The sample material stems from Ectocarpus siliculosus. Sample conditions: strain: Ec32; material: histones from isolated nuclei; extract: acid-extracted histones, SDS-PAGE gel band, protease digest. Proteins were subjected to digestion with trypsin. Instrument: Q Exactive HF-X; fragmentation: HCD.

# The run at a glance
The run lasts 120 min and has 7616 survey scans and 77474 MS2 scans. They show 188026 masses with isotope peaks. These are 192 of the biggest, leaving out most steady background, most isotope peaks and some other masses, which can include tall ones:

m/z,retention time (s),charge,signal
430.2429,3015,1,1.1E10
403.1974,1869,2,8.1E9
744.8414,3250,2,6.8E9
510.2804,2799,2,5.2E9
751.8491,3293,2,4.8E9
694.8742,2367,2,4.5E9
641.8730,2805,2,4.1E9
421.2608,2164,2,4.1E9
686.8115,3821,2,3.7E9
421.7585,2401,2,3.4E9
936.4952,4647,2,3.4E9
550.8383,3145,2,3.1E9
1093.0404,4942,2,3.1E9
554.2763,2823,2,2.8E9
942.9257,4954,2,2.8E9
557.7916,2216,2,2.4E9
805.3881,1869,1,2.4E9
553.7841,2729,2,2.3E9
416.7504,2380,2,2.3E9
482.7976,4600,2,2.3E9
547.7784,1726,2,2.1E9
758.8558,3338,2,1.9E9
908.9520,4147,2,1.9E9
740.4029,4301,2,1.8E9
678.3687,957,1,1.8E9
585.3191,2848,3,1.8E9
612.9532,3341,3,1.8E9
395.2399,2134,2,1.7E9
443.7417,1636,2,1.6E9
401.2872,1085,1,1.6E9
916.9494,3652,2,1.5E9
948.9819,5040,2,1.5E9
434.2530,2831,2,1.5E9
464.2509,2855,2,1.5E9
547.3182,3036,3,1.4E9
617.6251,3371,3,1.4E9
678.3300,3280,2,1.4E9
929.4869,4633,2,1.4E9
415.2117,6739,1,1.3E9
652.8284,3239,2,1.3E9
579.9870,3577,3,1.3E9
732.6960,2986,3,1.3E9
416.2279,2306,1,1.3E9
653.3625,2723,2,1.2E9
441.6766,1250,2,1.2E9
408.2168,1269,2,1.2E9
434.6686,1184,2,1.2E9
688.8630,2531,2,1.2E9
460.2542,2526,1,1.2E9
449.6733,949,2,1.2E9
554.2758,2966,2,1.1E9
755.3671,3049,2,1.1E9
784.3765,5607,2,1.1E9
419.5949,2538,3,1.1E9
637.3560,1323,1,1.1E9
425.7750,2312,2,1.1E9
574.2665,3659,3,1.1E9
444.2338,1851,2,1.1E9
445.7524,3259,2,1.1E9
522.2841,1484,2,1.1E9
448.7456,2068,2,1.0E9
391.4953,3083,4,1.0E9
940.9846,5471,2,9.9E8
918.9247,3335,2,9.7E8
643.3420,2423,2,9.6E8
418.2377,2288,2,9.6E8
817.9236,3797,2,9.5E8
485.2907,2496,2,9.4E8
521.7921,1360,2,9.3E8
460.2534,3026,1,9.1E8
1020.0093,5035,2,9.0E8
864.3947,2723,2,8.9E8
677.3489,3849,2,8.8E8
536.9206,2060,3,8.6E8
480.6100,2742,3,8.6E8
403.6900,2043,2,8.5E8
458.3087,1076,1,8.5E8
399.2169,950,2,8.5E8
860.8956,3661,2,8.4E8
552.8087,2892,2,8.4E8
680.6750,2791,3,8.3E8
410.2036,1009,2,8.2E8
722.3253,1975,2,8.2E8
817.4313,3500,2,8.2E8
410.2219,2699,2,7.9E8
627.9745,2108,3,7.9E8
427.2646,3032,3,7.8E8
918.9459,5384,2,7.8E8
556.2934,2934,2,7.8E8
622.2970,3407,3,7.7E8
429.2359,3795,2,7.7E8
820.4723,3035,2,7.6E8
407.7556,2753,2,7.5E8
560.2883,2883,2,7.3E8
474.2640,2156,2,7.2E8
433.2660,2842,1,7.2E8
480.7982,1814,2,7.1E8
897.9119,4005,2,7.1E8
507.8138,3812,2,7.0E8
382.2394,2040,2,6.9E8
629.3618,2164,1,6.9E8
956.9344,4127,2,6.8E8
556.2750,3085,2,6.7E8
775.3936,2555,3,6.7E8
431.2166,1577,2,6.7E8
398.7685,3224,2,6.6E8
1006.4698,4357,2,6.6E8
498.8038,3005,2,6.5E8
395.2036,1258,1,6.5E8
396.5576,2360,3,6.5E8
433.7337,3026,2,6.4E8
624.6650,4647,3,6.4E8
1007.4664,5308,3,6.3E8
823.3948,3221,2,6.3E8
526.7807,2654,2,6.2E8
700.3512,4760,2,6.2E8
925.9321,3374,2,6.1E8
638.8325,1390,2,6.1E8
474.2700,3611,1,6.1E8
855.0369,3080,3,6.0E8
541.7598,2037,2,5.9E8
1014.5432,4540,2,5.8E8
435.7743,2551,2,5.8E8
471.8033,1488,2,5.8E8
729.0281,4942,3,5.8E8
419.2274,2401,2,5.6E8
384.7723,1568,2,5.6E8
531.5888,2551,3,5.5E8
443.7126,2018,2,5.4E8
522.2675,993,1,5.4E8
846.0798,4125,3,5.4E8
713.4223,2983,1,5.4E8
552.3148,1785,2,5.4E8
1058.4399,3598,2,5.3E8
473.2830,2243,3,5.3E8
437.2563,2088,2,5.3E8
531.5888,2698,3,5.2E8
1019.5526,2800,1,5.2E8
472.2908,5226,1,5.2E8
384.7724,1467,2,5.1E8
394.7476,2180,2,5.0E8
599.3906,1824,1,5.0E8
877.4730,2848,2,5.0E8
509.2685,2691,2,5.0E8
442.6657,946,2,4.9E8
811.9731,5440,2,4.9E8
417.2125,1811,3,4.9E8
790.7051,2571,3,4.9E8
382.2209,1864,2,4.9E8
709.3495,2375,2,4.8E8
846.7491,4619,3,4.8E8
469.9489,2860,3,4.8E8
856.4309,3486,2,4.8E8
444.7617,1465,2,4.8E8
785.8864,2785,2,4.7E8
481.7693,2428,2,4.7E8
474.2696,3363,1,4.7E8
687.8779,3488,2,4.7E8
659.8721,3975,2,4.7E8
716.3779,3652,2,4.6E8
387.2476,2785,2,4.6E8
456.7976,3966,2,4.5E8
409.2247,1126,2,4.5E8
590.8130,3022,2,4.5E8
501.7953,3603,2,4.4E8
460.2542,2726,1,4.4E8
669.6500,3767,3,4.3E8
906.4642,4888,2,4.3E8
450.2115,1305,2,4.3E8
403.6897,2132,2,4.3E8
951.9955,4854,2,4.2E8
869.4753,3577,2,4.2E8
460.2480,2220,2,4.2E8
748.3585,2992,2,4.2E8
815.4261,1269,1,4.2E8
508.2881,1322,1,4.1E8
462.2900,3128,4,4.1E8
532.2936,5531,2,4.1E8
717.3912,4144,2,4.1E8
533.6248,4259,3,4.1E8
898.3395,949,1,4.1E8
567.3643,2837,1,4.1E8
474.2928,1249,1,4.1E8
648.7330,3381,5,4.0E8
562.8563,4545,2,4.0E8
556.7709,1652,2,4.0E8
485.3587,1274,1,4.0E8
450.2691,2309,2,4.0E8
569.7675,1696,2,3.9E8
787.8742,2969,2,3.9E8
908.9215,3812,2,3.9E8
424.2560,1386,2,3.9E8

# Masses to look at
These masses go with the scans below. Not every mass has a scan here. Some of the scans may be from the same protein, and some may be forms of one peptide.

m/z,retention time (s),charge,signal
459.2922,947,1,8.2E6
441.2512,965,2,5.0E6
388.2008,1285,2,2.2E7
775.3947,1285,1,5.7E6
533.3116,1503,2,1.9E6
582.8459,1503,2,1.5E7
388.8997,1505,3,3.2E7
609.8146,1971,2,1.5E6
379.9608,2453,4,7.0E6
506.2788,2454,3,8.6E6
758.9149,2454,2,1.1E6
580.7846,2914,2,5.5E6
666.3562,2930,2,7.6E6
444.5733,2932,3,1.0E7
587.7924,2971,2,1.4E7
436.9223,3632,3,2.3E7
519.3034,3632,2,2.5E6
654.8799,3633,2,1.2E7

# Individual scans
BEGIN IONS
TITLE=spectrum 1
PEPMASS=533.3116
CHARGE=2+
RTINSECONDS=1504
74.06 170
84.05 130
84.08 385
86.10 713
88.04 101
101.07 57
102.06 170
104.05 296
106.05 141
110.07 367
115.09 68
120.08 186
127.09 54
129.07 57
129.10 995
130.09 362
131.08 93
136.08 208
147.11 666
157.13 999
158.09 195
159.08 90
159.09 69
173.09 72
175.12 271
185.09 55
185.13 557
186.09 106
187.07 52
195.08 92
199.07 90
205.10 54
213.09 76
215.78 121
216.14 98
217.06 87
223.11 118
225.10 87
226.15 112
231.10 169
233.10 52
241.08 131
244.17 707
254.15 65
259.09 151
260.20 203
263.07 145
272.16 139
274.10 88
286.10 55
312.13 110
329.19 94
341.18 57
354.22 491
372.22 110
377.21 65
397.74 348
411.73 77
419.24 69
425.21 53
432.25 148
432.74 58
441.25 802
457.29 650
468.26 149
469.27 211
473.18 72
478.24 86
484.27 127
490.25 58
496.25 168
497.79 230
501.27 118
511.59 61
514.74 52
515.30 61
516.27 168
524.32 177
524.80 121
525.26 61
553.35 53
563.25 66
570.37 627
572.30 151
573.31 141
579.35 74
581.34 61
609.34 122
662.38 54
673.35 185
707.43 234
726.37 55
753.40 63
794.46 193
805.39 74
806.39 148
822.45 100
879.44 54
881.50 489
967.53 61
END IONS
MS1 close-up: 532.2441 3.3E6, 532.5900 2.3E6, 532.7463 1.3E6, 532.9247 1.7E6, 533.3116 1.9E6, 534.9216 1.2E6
Best hit: ALSSHLGRPK (prob. 0.99)
Ion assignments:
y1 147.11
y2 244.17
y4 457.29
y5 570.37
y6 707.43
y6++ 354.22
y7 794.46
y7++ 397.74
y8 881.50
y8++ 441.25
y9++ 497.79
b2 185.13
b3 272.16
b5 496.25
b6 609.34
b8 822.45
b8++ 411.73
y1-H2O 129.10
y1-NH3 130.09
y2-H2O 226.15
y5-NH3 553.35
y8-H2O++ 432.25
y8-NH3++ 432.74
b3-H2O 254.15
b4-H2O 341.18
b5-H2O 478.24
a2 157.13
a5 468.26
a6 581.34
precursor-NH3++ 524.80
int SH 225.10
int SSH 312.13
int LSSH 425.21
imm K-NH3 84.08
imm L/I 86.10
imm H 110.07

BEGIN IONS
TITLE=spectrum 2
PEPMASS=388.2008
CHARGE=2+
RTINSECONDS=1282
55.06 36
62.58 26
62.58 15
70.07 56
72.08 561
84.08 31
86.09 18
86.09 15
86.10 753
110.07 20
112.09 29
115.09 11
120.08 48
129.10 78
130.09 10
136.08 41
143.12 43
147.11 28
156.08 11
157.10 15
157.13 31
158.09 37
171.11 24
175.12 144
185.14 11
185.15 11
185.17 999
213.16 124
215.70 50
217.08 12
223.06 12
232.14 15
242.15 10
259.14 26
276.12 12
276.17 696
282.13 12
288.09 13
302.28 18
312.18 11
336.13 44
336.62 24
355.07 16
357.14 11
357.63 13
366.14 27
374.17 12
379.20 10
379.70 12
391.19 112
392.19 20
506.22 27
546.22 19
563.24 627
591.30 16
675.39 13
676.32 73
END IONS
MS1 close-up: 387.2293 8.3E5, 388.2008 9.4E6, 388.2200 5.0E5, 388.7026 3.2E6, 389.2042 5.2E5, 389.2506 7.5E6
Best hit: VIGDDTR (prob. 0.95)
Ion assignments:
y1 175.12
y2 276.17
y3 391.19
y4 506.22
y5 563.24
y6 676.32
b2 213.16
y1-NH3 158.09
y2-NH3 259.14
y3-NH3 374.17
y5-NH3 546.22
a2 185.17
int IG-CO 143.12
int IG 171.11
int DT 217.08
imm V 72.08
imm L/I 86.10
imm R-NH3 112.09

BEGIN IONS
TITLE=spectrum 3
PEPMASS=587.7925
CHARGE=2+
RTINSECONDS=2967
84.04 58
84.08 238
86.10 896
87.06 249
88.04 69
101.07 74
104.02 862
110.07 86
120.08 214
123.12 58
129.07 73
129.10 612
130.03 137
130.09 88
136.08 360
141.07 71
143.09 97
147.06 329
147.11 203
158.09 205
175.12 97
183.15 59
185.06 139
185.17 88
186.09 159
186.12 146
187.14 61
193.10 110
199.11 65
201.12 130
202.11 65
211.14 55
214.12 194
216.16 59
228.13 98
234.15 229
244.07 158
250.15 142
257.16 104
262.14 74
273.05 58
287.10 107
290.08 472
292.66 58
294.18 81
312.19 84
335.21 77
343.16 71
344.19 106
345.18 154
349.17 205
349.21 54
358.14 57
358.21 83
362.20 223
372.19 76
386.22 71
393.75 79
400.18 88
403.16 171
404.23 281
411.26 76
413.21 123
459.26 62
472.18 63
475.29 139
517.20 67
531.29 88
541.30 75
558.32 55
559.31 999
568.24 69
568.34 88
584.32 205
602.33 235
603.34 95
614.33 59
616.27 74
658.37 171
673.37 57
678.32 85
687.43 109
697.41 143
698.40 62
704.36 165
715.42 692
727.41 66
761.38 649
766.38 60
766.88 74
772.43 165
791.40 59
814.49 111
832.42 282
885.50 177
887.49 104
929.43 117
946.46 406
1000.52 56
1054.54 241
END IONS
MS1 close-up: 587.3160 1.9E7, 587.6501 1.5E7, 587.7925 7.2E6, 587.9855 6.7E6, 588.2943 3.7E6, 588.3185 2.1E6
Best hit: C(+71.04)DLNVPLSDK (prob. 0.90)
Ion assignments:
y1 147.11
y2 262.14
y3 349.17
y5 559.31
y6 658.37
y7 772.43
y8 885.50
y9 1000.52
b2 290.08
b3 403.16
b4 517.20
b5 616.27
y1-H2O 129.10
y1-NH3 130.09
y5-H2O 541.30
a1 147.06
int DLN 343.16
imm K-NH3 84.08
imm L/I 86.10
imm N 87.06
imm D 88.04

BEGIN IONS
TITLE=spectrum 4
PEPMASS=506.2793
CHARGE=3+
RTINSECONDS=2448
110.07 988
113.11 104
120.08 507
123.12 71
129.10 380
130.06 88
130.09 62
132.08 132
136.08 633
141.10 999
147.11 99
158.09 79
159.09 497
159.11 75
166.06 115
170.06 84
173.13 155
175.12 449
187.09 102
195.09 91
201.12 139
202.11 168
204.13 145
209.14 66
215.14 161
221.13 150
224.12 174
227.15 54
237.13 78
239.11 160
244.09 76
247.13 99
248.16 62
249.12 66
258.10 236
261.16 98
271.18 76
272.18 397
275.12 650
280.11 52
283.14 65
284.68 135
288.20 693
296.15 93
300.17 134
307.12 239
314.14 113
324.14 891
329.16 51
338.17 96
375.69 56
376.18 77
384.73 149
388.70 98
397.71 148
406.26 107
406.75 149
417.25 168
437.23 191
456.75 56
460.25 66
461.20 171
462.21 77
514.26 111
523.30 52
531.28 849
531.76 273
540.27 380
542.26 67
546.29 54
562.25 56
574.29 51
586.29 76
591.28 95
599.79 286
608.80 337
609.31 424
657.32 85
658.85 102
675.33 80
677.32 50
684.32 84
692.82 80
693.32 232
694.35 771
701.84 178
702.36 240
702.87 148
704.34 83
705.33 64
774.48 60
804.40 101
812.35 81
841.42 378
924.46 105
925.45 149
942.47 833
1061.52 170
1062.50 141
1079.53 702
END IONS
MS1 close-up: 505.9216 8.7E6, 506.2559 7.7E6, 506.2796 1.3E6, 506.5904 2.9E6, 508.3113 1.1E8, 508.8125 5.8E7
Best hit: LSVGDLKDEDLKGK (prob. 0.90)
Ion assignments:
y1 147.11
y2 204.13
y7 804.40
y9++ 523.30
y12++ 658.85
b2 201.12
y1-H2O 129.10
y1-NH3 130.09
a2 173.13

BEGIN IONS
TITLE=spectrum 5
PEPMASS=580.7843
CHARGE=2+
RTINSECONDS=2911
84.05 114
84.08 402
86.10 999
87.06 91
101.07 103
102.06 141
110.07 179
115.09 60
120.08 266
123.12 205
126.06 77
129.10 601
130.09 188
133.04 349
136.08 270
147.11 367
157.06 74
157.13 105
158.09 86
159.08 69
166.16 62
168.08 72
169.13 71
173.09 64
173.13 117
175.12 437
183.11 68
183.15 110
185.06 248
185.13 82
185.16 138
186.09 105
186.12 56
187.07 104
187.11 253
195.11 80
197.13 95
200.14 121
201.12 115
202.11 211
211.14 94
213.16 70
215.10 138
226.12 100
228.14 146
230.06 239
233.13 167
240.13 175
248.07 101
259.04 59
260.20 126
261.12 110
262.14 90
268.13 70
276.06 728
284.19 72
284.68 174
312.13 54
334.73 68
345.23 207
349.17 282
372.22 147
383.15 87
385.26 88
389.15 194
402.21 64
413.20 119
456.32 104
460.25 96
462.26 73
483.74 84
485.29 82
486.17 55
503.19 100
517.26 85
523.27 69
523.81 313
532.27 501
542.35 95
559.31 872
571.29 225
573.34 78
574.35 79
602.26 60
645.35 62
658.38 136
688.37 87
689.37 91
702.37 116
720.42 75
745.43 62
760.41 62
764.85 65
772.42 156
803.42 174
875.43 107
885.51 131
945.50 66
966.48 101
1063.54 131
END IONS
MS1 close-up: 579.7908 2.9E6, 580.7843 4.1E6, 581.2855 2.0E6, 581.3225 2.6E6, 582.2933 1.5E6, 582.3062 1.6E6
Compared with scan 3, this peptide measures about 14.02 Da lighter. Recurring here: scan 3's y1, y2, y3, y5, y6, y7 and y8. Moved by the same mass: scan 3's b2 to 276.06, b3 to 389.15, b4 to 503.19, b5 to 602.26.
Best hit: C(+57.02)DLNVPLSDK (prob. 0.99)
Ion assignments:
y1 147.11
y2 262.14
y3 349.17
y4 462.26
y5 559.31
y6 658.38
y7 772.42
y8 885.51
b2 276.06
b3 389.15
b4 503.19
b5 602.26
y1-H2O 129.10
y1-NH3 130.09
b4-NH3 486.17
a1 133.04
a2 248.07
int PLSD 413.20
imm K-NH3 84.08
imm L/I 86.10
imm N 87.06

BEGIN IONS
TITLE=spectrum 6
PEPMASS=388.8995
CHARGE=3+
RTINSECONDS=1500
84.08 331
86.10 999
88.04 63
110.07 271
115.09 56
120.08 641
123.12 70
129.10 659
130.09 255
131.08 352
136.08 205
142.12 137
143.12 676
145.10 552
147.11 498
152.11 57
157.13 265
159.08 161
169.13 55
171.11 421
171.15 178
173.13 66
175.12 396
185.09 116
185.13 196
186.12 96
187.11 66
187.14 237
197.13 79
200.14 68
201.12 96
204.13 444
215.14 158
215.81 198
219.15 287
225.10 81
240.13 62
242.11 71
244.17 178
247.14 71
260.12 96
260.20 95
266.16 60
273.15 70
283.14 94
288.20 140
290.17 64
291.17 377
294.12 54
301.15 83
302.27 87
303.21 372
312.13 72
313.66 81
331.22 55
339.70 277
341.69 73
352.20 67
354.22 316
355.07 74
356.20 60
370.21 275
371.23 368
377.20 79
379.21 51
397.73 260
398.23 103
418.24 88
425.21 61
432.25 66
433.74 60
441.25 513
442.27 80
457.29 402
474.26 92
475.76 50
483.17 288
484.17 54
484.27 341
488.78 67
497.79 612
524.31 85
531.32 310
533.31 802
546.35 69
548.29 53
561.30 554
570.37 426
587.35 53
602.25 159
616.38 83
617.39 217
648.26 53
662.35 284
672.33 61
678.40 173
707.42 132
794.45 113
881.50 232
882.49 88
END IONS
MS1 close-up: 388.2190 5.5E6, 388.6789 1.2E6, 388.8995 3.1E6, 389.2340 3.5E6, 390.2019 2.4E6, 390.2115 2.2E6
Relative to scan 1, the neutral mass is about 99.07 Da heavier. The two peak together, so the shorter may have broken off the longer in the ion source. Shared peaks include scan 1's y2, y4, y5, y6++, y7++, y8, y8++ and y9++. Shifted by that mass: scan 1's b3 to 371.23 (b4 here).
Best hit: VALSSHLGRPK (prob. 0.99)
Ion assignments:
y1 147.11
y2 244.17
y4 457.29
y5 570.37
y6++ 354.22
y7++ 397.73
y8 881.50
y8++ 441.25
y9++ 497.79
y10++ 533.31
b2 171.11
b4 371.23
y1-H2O 129.10
y1-NH3 130.09
y8-H2O++ 432.25
y9-H2O++ 488.78
y10-H2O++ 524.31
a2 143.12
int SSH-H2O 294.12
int SSH 312.13
int LSSH 425.21
imm K-NH3 84.08
imm L/I 86.10
imm H 110.07

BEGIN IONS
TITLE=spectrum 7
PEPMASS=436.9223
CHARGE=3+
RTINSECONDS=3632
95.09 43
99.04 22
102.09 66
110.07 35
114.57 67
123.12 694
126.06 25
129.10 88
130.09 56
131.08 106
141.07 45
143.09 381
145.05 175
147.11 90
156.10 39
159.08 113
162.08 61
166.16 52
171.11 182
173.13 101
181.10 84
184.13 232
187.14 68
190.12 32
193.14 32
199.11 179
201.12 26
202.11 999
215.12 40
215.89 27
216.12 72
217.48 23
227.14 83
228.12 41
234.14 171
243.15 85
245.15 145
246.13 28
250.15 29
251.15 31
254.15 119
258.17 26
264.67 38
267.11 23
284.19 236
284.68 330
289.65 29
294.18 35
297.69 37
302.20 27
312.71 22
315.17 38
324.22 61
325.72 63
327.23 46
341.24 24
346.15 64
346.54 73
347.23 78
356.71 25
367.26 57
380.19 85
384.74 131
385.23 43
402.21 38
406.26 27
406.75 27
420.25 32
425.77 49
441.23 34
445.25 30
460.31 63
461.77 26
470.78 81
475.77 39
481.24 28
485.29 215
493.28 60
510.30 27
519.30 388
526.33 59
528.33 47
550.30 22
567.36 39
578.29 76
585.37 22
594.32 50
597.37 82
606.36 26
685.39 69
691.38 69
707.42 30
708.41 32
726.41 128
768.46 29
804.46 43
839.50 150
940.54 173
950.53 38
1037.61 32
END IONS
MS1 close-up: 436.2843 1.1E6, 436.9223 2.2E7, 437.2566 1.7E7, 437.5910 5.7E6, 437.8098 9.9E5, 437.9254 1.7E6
Best hit: ASIPTIEHLLSK (prob. 0.99)
Ion assignments:
y1 147.11
y2 234.14
y3 347.23
y4 460.31
y5 597.37
y6 726.41
y7 839.50
y7++ 420.25
y8 940.54
y8++ 470.78
y9 1037.61
y9++ 519.30
y9+++ 346.54
b2 159.08
y1-H2O 129.10
y1-NH3 130.09
y6-H2O 708.41
y8-H2O++ 461.77
y9-H2O++ 510.30
b2-H2O 141.07
b3-H2O 254.15
a2 131.08
int IEH 380.19
int PTIE 441.23
int TIEH 481.24
int IEHL 493.28
int PTIEHL 691.38
imm H 110.07

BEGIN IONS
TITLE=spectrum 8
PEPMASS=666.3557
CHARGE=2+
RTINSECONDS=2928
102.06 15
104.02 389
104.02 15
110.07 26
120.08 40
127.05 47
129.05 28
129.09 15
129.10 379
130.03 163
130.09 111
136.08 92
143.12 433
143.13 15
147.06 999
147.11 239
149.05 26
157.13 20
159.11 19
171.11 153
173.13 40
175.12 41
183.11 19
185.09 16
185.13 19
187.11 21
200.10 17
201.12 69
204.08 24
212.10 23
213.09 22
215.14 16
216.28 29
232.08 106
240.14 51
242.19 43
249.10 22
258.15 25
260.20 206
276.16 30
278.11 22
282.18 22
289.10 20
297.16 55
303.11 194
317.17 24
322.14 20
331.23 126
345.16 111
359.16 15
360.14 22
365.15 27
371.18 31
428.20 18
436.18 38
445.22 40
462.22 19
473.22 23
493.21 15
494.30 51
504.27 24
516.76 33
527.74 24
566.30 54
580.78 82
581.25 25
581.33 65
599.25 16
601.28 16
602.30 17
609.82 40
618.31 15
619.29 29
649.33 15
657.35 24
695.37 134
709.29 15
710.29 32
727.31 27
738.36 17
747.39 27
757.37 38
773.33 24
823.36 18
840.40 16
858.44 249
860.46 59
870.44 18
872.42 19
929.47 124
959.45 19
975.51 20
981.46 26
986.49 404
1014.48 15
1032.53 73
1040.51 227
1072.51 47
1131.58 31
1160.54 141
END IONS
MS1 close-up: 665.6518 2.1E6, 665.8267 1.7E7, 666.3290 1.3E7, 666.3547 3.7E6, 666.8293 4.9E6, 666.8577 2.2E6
Against scan 4, this peptide measures about 185.12 Da lighter. Recurring here: scan 4's b2 and y1. Moved by the same mass, divided by the ion's charge: that scan's y7 to 619.29 (y5 here), y12++ to 566.30 (y10++ here).
Best hit: LSVGDLKDEDLK (prob. 0.99)
Ion assignments:
y1 147.11
y2 260.20
y4 504.27
y5 619.29
y6 747.39
y8 975.51
y9 1032.53
y9++ 516.76
y10 1131.58
y10++ 566.30
y11++ 609.82
b2 201.12
b10 1072.51
y1-H2O 129.10
y1-NH3 130.09
y2-H2O 242.19
y5-H2O 601.28
b2-H2O 183.11
b3-H2O 282.18
a2 173.13
precursor-H2O++ 657.35
imm E 102.06

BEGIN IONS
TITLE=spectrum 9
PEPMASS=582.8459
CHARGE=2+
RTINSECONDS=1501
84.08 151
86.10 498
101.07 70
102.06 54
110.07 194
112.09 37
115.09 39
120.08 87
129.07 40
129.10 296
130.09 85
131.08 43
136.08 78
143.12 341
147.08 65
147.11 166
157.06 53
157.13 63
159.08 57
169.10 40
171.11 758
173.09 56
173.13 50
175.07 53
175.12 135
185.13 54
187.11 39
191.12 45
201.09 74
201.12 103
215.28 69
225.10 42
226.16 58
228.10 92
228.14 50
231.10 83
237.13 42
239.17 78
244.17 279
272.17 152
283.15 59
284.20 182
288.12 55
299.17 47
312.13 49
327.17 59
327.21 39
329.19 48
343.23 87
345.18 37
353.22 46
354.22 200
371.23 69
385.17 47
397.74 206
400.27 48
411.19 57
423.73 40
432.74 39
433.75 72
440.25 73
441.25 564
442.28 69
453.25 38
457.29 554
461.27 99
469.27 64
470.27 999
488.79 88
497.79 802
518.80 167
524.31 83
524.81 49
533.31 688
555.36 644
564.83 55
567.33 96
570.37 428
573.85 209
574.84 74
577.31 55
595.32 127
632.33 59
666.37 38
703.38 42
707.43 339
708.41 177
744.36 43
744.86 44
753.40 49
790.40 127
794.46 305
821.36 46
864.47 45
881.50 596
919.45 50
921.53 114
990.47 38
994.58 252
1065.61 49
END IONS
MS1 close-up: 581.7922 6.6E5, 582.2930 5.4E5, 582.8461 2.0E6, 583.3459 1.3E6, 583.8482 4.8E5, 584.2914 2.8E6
The same neutral mass as scan 6, in a different charge state and at about the same time. Recurring here: that scan's y4, y5, y6++, y7++, y8, y8++, y9++ and y10++.
Best hit: VALSSHLGRPK (prob. 0.99)
Ion assignments:
y1 147.11
y2 244.17
y3 400.27
y4 457.29
y5 570.37
y6 707.43
y6++ 354.22
y7 794.46
y7++ 397.74
y8 881.50
y8++ 441.25
y9 994.58
y9++ 497.79
y10 1065.61
y10++ 533.31
b2 171.11
b3 284.20
b4 371.23
b6 595.32
b9 921.53
b9++ 461.27
y1-H2O 129.10
y1-NH3 130.09
y2-H2O 226.16
y8-NH3 864.47
y8-NH3++ 432.74
y9-H2O++ 488.79
y10-H2O++ 524.31
b4-H2O 353.22
b5-H2O 440.25
b6-H2O 577.31
a2 143.12
a4 343.23
a6 567.33
precursor-H2O++ 573.85
int SS-CO 147.08
int SS-H2O 157.06
int AL-CO 157.13
int LS-CO 173.13
int SS 175.07
int AL 185.13
int LS 201.12
int SH 225.10
int SSH 312.13
int LGR 327.21
imm K-NH3 84.08
imm L/I 86.10
imm H 110.07
imm R-NH3 112.09

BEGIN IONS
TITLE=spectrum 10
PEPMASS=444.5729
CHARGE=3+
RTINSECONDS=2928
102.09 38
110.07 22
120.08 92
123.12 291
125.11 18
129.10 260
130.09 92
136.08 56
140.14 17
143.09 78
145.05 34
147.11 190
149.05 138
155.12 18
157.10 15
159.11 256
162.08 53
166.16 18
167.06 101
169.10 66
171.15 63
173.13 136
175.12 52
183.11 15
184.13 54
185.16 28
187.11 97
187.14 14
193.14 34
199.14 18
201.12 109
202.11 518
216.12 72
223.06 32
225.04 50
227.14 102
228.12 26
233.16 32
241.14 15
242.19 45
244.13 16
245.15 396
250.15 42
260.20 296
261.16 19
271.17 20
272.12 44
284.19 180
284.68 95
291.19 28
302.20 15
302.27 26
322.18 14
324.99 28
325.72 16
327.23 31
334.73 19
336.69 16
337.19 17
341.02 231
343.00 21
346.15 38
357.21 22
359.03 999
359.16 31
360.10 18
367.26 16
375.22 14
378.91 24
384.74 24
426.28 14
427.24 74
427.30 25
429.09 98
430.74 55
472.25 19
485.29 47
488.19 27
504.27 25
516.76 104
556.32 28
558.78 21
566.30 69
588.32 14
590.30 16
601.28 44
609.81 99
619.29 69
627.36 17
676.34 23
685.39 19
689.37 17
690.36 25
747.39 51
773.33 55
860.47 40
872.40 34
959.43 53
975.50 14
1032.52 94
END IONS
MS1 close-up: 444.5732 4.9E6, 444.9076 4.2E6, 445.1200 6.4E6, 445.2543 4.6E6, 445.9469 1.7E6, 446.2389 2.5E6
Same neutral mass as scan 8, at another charge and at about the same time. Recurring here: scan 8's y4, y5, y6, y8, y9, y9++, y10++ and y11++.
Best hit: LSVGDLKDEDLK (prob. 0.99)
Ion assignments:
y1 147.11
y2 260.20
y3 375.22
y4 504.27
y5 619.29
y6 747.39
y7 860.47
y7++ 430.74
y8 975.50
y9 1032.52
y9++ 516.76
y10++ 566.30
y11++ 609.81
b2 201.12
b4 357.21
b5 472.25
y1-H2O 129.10
y1-NH3 130.09
y2-H2O 242.19
y5-H2O 601.28
b2-H2O 183.11
a2 173.13
int SVG 244.13
int VGD 272.12
int SVGD 359.16
int DED 360.10

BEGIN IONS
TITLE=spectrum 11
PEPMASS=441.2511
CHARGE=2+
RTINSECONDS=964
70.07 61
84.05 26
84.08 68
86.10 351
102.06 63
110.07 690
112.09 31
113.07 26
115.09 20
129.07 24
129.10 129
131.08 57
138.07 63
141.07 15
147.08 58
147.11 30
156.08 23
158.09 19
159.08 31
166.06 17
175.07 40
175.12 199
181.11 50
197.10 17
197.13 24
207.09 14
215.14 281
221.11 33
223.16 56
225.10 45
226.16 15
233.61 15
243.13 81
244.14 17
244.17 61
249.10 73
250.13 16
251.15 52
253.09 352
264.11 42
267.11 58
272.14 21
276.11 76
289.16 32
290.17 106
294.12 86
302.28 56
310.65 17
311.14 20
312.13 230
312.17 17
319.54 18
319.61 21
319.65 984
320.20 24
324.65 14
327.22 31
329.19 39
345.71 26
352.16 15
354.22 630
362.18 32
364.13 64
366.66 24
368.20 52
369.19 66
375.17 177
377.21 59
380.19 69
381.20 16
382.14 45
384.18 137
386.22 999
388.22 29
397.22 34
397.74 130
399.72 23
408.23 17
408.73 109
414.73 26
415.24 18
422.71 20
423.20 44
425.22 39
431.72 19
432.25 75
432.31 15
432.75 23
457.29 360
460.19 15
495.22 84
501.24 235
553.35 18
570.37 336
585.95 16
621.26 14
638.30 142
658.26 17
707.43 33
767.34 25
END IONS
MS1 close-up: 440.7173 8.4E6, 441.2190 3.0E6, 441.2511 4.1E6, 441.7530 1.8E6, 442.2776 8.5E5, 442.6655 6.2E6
Compared with scan 1, this peptide measures about 184.12 Da lighter. Recurring here: scan 1's y1, y2, y4, y5, y6, y6++ and y7++. Moved by the same mass: scan 1's b5 to 312.13 (b3 here), b6 to 425.22 (b4 here).
Best hit: SSHLGRPK (prob. 0.98)
Ion assignments:
y1 147.11
y2 244.17
y4 457.29
y5 570.37
y6 707.43
y6++ 354.22
y7++ 397.74
b2 175.07
b3 312.13
b4 425.22
b7++ 368.20
y1-H2O 129.10
y2-H2O 226.16
y5-NH3 553.35
y6-NH3++ 345.71
b3-H2O 294.12
a2 147.08
a4 397.22
int LGR 327.22
imm P 70.07
imm K-NH3 84.08
imm L/I 86.10
imm H 110.07
imm R-NH3 112.09

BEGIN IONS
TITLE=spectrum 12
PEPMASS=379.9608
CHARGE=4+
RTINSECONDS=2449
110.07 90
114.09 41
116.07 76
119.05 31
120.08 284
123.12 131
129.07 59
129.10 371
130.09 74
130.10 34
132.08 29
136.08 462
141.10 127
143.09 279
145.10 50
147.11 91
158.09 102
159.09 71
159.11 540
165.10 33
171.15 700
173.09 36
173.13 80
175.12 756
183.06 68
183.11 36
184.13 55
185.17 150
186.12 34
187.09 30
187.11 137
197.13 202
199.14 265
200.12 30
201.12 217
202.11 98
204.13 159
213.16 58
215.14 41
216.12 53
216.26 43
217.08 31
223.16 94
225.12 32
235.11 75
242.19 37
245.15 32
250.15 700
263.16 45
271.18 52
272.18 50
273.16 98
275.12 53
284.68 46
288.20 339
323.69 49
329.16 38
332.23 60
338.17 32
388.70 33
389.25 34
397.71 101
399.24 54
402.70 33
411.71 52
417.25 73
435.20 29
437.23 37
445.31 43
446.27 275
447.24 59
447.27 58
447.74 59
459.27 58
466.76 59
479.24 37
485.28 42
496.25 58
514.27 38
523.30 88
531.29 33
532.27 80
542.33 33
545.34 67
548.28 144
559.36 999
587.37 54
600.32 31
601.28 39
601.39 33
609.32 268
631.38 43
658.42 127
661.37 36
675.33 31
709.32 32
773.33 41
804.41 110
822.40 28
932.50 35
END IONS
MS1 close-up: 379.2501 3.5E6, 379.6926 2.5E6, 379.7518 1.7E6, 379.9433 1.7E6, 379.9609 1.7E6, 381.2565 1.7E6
The same neutral mass as scan 4, at another charge and at about the same time. The peaks in common include scan 4's b2, y1, y2, y7 and y9++.
Best hit: LSVGDLKDEDLKGK (prob. 0.90)
Ion assignments:
y1 147.11
y2 204.13
y3 332.23
y4 445.31
y4++ 223.16
y7 804.41
y8 932.50
y8++ 466.76
y9++ 523.30
y11++ 609.32
b2 201.12
y1-H2O 129.10
y1-NH3 130.09
y2-H2O 186.12
y2-NH3 187.11
y5-H2O 542.33
y11-H2O++ 600.32
b2-H2O 183.11
a2 173.13

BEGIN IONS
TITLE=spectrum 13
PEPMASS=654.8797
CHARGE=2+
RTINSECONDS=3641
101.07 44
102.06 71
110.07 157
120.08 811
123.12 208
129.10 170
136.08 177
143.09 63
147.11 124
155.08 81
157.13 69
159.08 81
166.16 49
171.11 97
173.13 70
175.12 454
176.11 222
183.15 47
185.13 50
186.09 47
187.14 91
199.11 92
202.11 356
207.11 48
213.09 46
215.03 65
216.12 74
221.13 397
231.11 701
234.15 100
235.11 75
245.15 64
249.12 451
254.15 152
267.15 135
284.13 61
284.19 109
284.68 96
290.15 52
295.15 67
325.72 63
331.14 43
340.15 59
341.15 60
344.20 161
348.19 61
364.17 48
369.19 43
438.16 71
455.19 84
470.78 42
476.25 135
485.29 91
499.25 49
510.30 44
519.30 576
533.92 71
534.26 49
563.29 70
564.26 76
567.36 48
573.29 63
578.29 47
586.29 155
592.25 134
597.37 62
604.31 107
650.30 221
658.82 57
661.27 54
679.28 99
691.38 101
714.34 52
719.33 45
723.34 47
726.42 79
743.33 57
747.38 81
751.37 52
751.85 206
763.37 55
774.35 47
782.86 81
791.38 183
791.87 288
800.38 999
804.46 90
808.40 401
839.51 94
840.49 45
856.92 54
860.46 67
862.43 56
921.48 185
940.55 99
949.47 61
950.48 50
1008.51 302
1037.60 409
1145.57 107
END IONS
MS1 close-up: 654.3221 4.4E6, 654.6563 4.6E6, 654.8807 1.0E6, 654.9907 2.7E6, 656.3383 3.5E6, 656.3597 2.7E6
The same neutral mass as scan 7, in a different charge state and at about the same time. Recurring here: scan 7's y1, y2, y5, y6, y8, y8++, y9 and y9++.
Best hit: ASIPTIEHLLSK (prob. 0.90)
Ion assignments:
y1 147.11
y2 234.15
y5 597.37
y6 726.42
y8 940.55
y8++ 470.78
y9 1037.60
y9++ 519.30
b2 159.08
y1-H2O 129.10
y9-H2O++ 510.30
b3-H2O 254.15
imm E 102.06
imm H 110.07

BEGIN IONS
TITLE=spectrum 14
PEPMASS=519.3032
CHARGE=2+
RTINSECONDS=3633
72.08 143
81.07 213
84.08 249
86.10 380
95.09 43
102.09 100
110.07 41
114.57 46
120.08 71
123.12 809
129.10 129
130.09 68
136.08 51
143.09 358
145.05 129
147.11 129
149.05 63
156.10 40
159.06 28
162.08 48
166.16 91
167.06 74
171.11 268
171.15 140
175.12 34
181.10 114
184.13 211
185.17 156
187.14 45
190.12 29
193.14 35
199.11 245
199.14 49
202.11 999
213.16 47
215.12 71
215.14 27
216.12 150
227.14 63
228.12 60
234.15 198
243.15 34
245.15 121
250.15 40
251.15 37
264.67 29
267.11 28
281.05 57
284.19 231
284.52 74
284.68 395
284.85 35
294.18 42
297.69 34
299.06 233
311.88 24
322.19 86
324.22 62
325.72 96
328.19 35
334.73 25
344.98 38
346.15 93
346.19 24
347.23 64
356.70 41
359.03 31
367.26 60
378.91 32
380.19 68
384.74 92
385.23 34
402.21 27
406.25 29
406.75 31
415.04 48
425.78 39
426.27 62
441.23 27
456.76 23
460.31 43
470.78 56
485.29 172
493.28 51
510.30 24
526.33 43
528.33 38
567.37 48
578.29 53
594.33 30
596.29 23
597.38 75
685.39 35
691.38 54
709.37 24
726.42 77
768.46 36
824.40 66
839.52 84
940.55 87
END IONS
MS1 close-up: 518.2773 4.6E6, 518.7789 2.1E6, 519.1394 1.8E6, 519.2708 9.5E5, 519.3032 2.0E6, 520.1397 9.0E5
Against scan 13, this peptide measures about 271.15 Da lighter. The two peak together, so the shorter may have broken off the longer in the ion source. Recurring here: that scan's y1, y2, y5, y6, y8 and y8++.
Best hit: PTIEHLLSK (prob. 0.99)
Ion assignments:
y1 147.11
y2 234.15
y3 347.23
y4 460.31
y5 597.38
y6 726.42
y8 940.55
y8++ 470.78
b2 199.11
b4 441.23
b5 578.29
b6 691.38
b6++ 346.19
y1-H2O 129.10
y1-NH3 130.09
b2-H2O 181.10
b3-H2O 294.18
a2 171.11
precursor-H2O++ 510.30
int IEH 380.19
int IEHL 493.28
imm K-NH3 84.08
imm L/I 86.10
imm H 110.07

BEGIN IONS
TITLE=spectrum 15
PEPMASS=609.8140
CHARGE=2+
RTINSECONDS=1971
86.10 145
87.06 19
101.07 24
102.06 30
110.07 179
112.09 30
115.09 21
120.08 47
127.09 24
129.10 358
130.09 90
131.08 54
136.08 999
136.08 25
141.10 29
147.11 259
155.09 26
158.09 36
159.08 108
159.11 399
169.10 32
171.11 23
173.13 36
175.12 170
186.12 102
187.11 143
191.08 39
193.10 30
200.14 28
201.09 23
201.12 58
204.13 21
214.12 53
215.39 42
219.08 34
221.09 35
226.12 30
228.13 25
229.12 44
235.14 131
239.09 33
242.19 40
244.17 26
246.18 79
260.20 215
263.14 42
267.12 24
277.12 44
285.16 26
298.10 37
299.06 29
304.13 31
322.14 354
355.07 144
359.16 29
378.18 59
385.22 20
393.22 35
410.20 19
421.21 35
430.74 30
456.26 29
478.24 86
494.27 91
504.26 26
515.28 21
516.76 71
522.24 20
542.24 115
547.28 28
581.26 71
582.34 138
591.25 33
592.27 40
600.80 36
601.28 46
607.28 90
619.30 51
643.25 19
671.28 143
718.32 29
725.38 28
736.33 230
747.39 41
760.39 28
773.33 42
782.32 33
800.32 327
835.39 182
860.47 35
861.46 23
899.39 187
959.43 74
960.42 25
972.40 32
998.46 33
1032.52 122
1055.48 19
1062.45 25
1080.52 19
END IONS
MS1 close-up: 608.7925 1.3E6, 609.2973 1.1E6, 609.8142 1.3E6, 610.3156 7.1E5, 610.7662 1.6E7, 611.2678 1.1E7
Relative to scan 8, the neutral mass is about 113.08 Da lighter. The peaks in common include that scan's y1, y2, y4, y5, y6, y9 and y9++. Moved by the same mass: scan 8's b10 to 959.43 (b9 here).
Best hit: SVGDLKDEDLK (prob. 0.99)
Ion assignments:
y1 147.11
y2 260.20
y4 504.26
y5 619.30
y6 747.39
y7 860.47
y7++ 430.74
y9 1032.52
y9++ 516.76
b2 187.11
b4 359.16
b9 959.43
y1-H2O 129.10
y1-NH3 130.09
y2-H2O 242.19
y5-H2O 601.28
b2-H2O 169.10
b3-H2O 226.12
a2 159.11
precursor-H2O++ 600.80
imm L/I 86.10
imm E 102.06

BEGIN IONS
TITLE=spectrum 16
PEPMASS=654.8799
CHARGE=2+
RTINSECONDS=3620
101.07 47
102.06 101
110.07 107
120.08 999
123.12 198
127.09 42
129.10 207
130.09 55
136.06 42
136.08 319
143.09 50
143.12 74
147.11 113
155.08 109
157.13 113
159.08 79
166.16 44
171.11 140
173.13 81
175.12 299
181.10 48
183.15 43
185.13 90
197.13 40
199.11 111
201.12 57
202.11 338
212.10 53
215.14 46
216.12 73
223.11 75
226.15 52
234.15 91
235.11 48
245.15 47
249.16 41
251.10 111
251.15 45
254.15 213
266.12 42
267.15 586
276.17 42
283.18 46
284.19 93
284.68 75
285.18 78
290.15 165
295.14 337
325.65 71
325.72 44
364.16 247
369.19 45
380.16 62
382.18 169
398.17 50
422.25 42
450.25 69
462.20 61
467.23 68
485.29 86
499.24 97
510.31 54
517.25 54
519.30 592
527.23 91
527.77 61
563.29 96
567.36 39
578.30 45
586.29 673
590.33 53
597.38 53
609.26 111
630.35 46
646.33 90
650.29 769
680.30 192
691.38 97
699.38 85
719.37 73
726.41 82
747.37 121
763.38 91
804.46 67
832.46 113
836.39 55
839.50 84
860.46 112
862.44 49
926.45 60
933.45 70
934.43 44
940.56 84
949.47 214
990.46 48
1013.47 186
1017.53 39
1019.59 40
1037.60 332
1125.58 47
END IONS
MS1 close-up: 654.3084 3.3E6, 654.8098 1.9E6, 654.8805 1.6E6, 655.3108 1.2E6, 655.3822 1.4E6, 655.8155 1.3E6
Same neutral mass as scan 7, in a different charge state and at about the same time. The peaks in common include scan 7's y1, y2, y5, y6, y7, y8, y9 and y9++.
Best hit: ASIPTIEHLLSK (prob. 0.99)
Ion assignments:
y1 147.11
y2 234.15
y5 597.38
y6 726.41
y7 839.50
y8 940.56
y9 1037.60
y9++ 519.30
b2 159.08
y1-H2O 129.10
y1-NH3 130.09
y9-H2O 1019.59
b3-H2O 254.15
imm E 102.06
imm H 110.07

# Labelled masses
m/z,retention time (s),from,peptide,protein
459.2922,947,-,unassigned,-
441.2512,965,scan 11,SSHLGRPK,Phosphoglycerate kinase (D8LFP9)
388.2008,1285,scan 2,VIGDDTR,Phosphoglycerate kinase (D8LFP9)
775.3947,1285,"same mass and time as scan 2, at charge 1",VIGDDTR,Phosphoglycerate kinase (D8LFP9)
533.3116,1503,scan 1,ALSSHLGRPK,Phosphoglycerate kinase (D8LFP9)
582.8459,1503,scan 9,VALSSHLGRPK,Phosphoglycerate kinase (D8LFP9)
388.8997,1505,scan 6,VALSSHLGRPK,Phosphoglycerate kinase (D8LFP9)
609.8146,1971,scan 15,SVGDLKDEDLK,Phosphoglycerate kinase (D8LFP9)
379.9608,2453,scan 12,LSVGDLKDEDLKGK,Phosphoglycerate kinase (D8LFP9)
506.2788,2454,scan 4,LSVGDLKDEDLKGK,Phosphoglycerate kinase (D8LFP9)
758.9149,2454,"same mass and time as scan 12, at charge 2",LSVGDLKDEDLKGK,Phosphoglycerate kinase (D8LFP9)
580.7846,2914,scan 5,C(+57.02)DLNVPLSDK,Phosphoglycerate kinase (D8LFP9)
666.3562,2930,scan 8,LSVGDLKDEDLK,Phosphoglycerate kinase (D8LFP9)
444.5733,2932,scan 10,LSVGDLKDEDLK,Phosphoglycerate kinase (D8LFP9)
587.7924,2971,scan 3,C(+71.04)DLNVPLSDK,Phosphoglycerate kinase (D8LFP9)
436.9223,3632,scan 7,ASIPTIEHLLSK,Phosphoglycerate kinase (D8LFP9)
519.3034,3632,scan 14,PTIEHLLSK,Phosphoglycerate kinase (D8LFP9)
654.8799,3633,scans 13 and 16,ASIPTIEHLLSK,Phosphoglycerate kinase (D8LFP9)

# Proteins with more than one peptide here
- Scans 1, 2, 3, 4, 5, 6, 7, 8, 9, 10, 11, 12, 13, 14, 15 and 16: 10 peptides of Phosphoglycerate kinase (Esi_0151_0005, D8LFP9). These scans cover residues 48-61, 67-83, 86-97 and 101-111 of its 444 residues.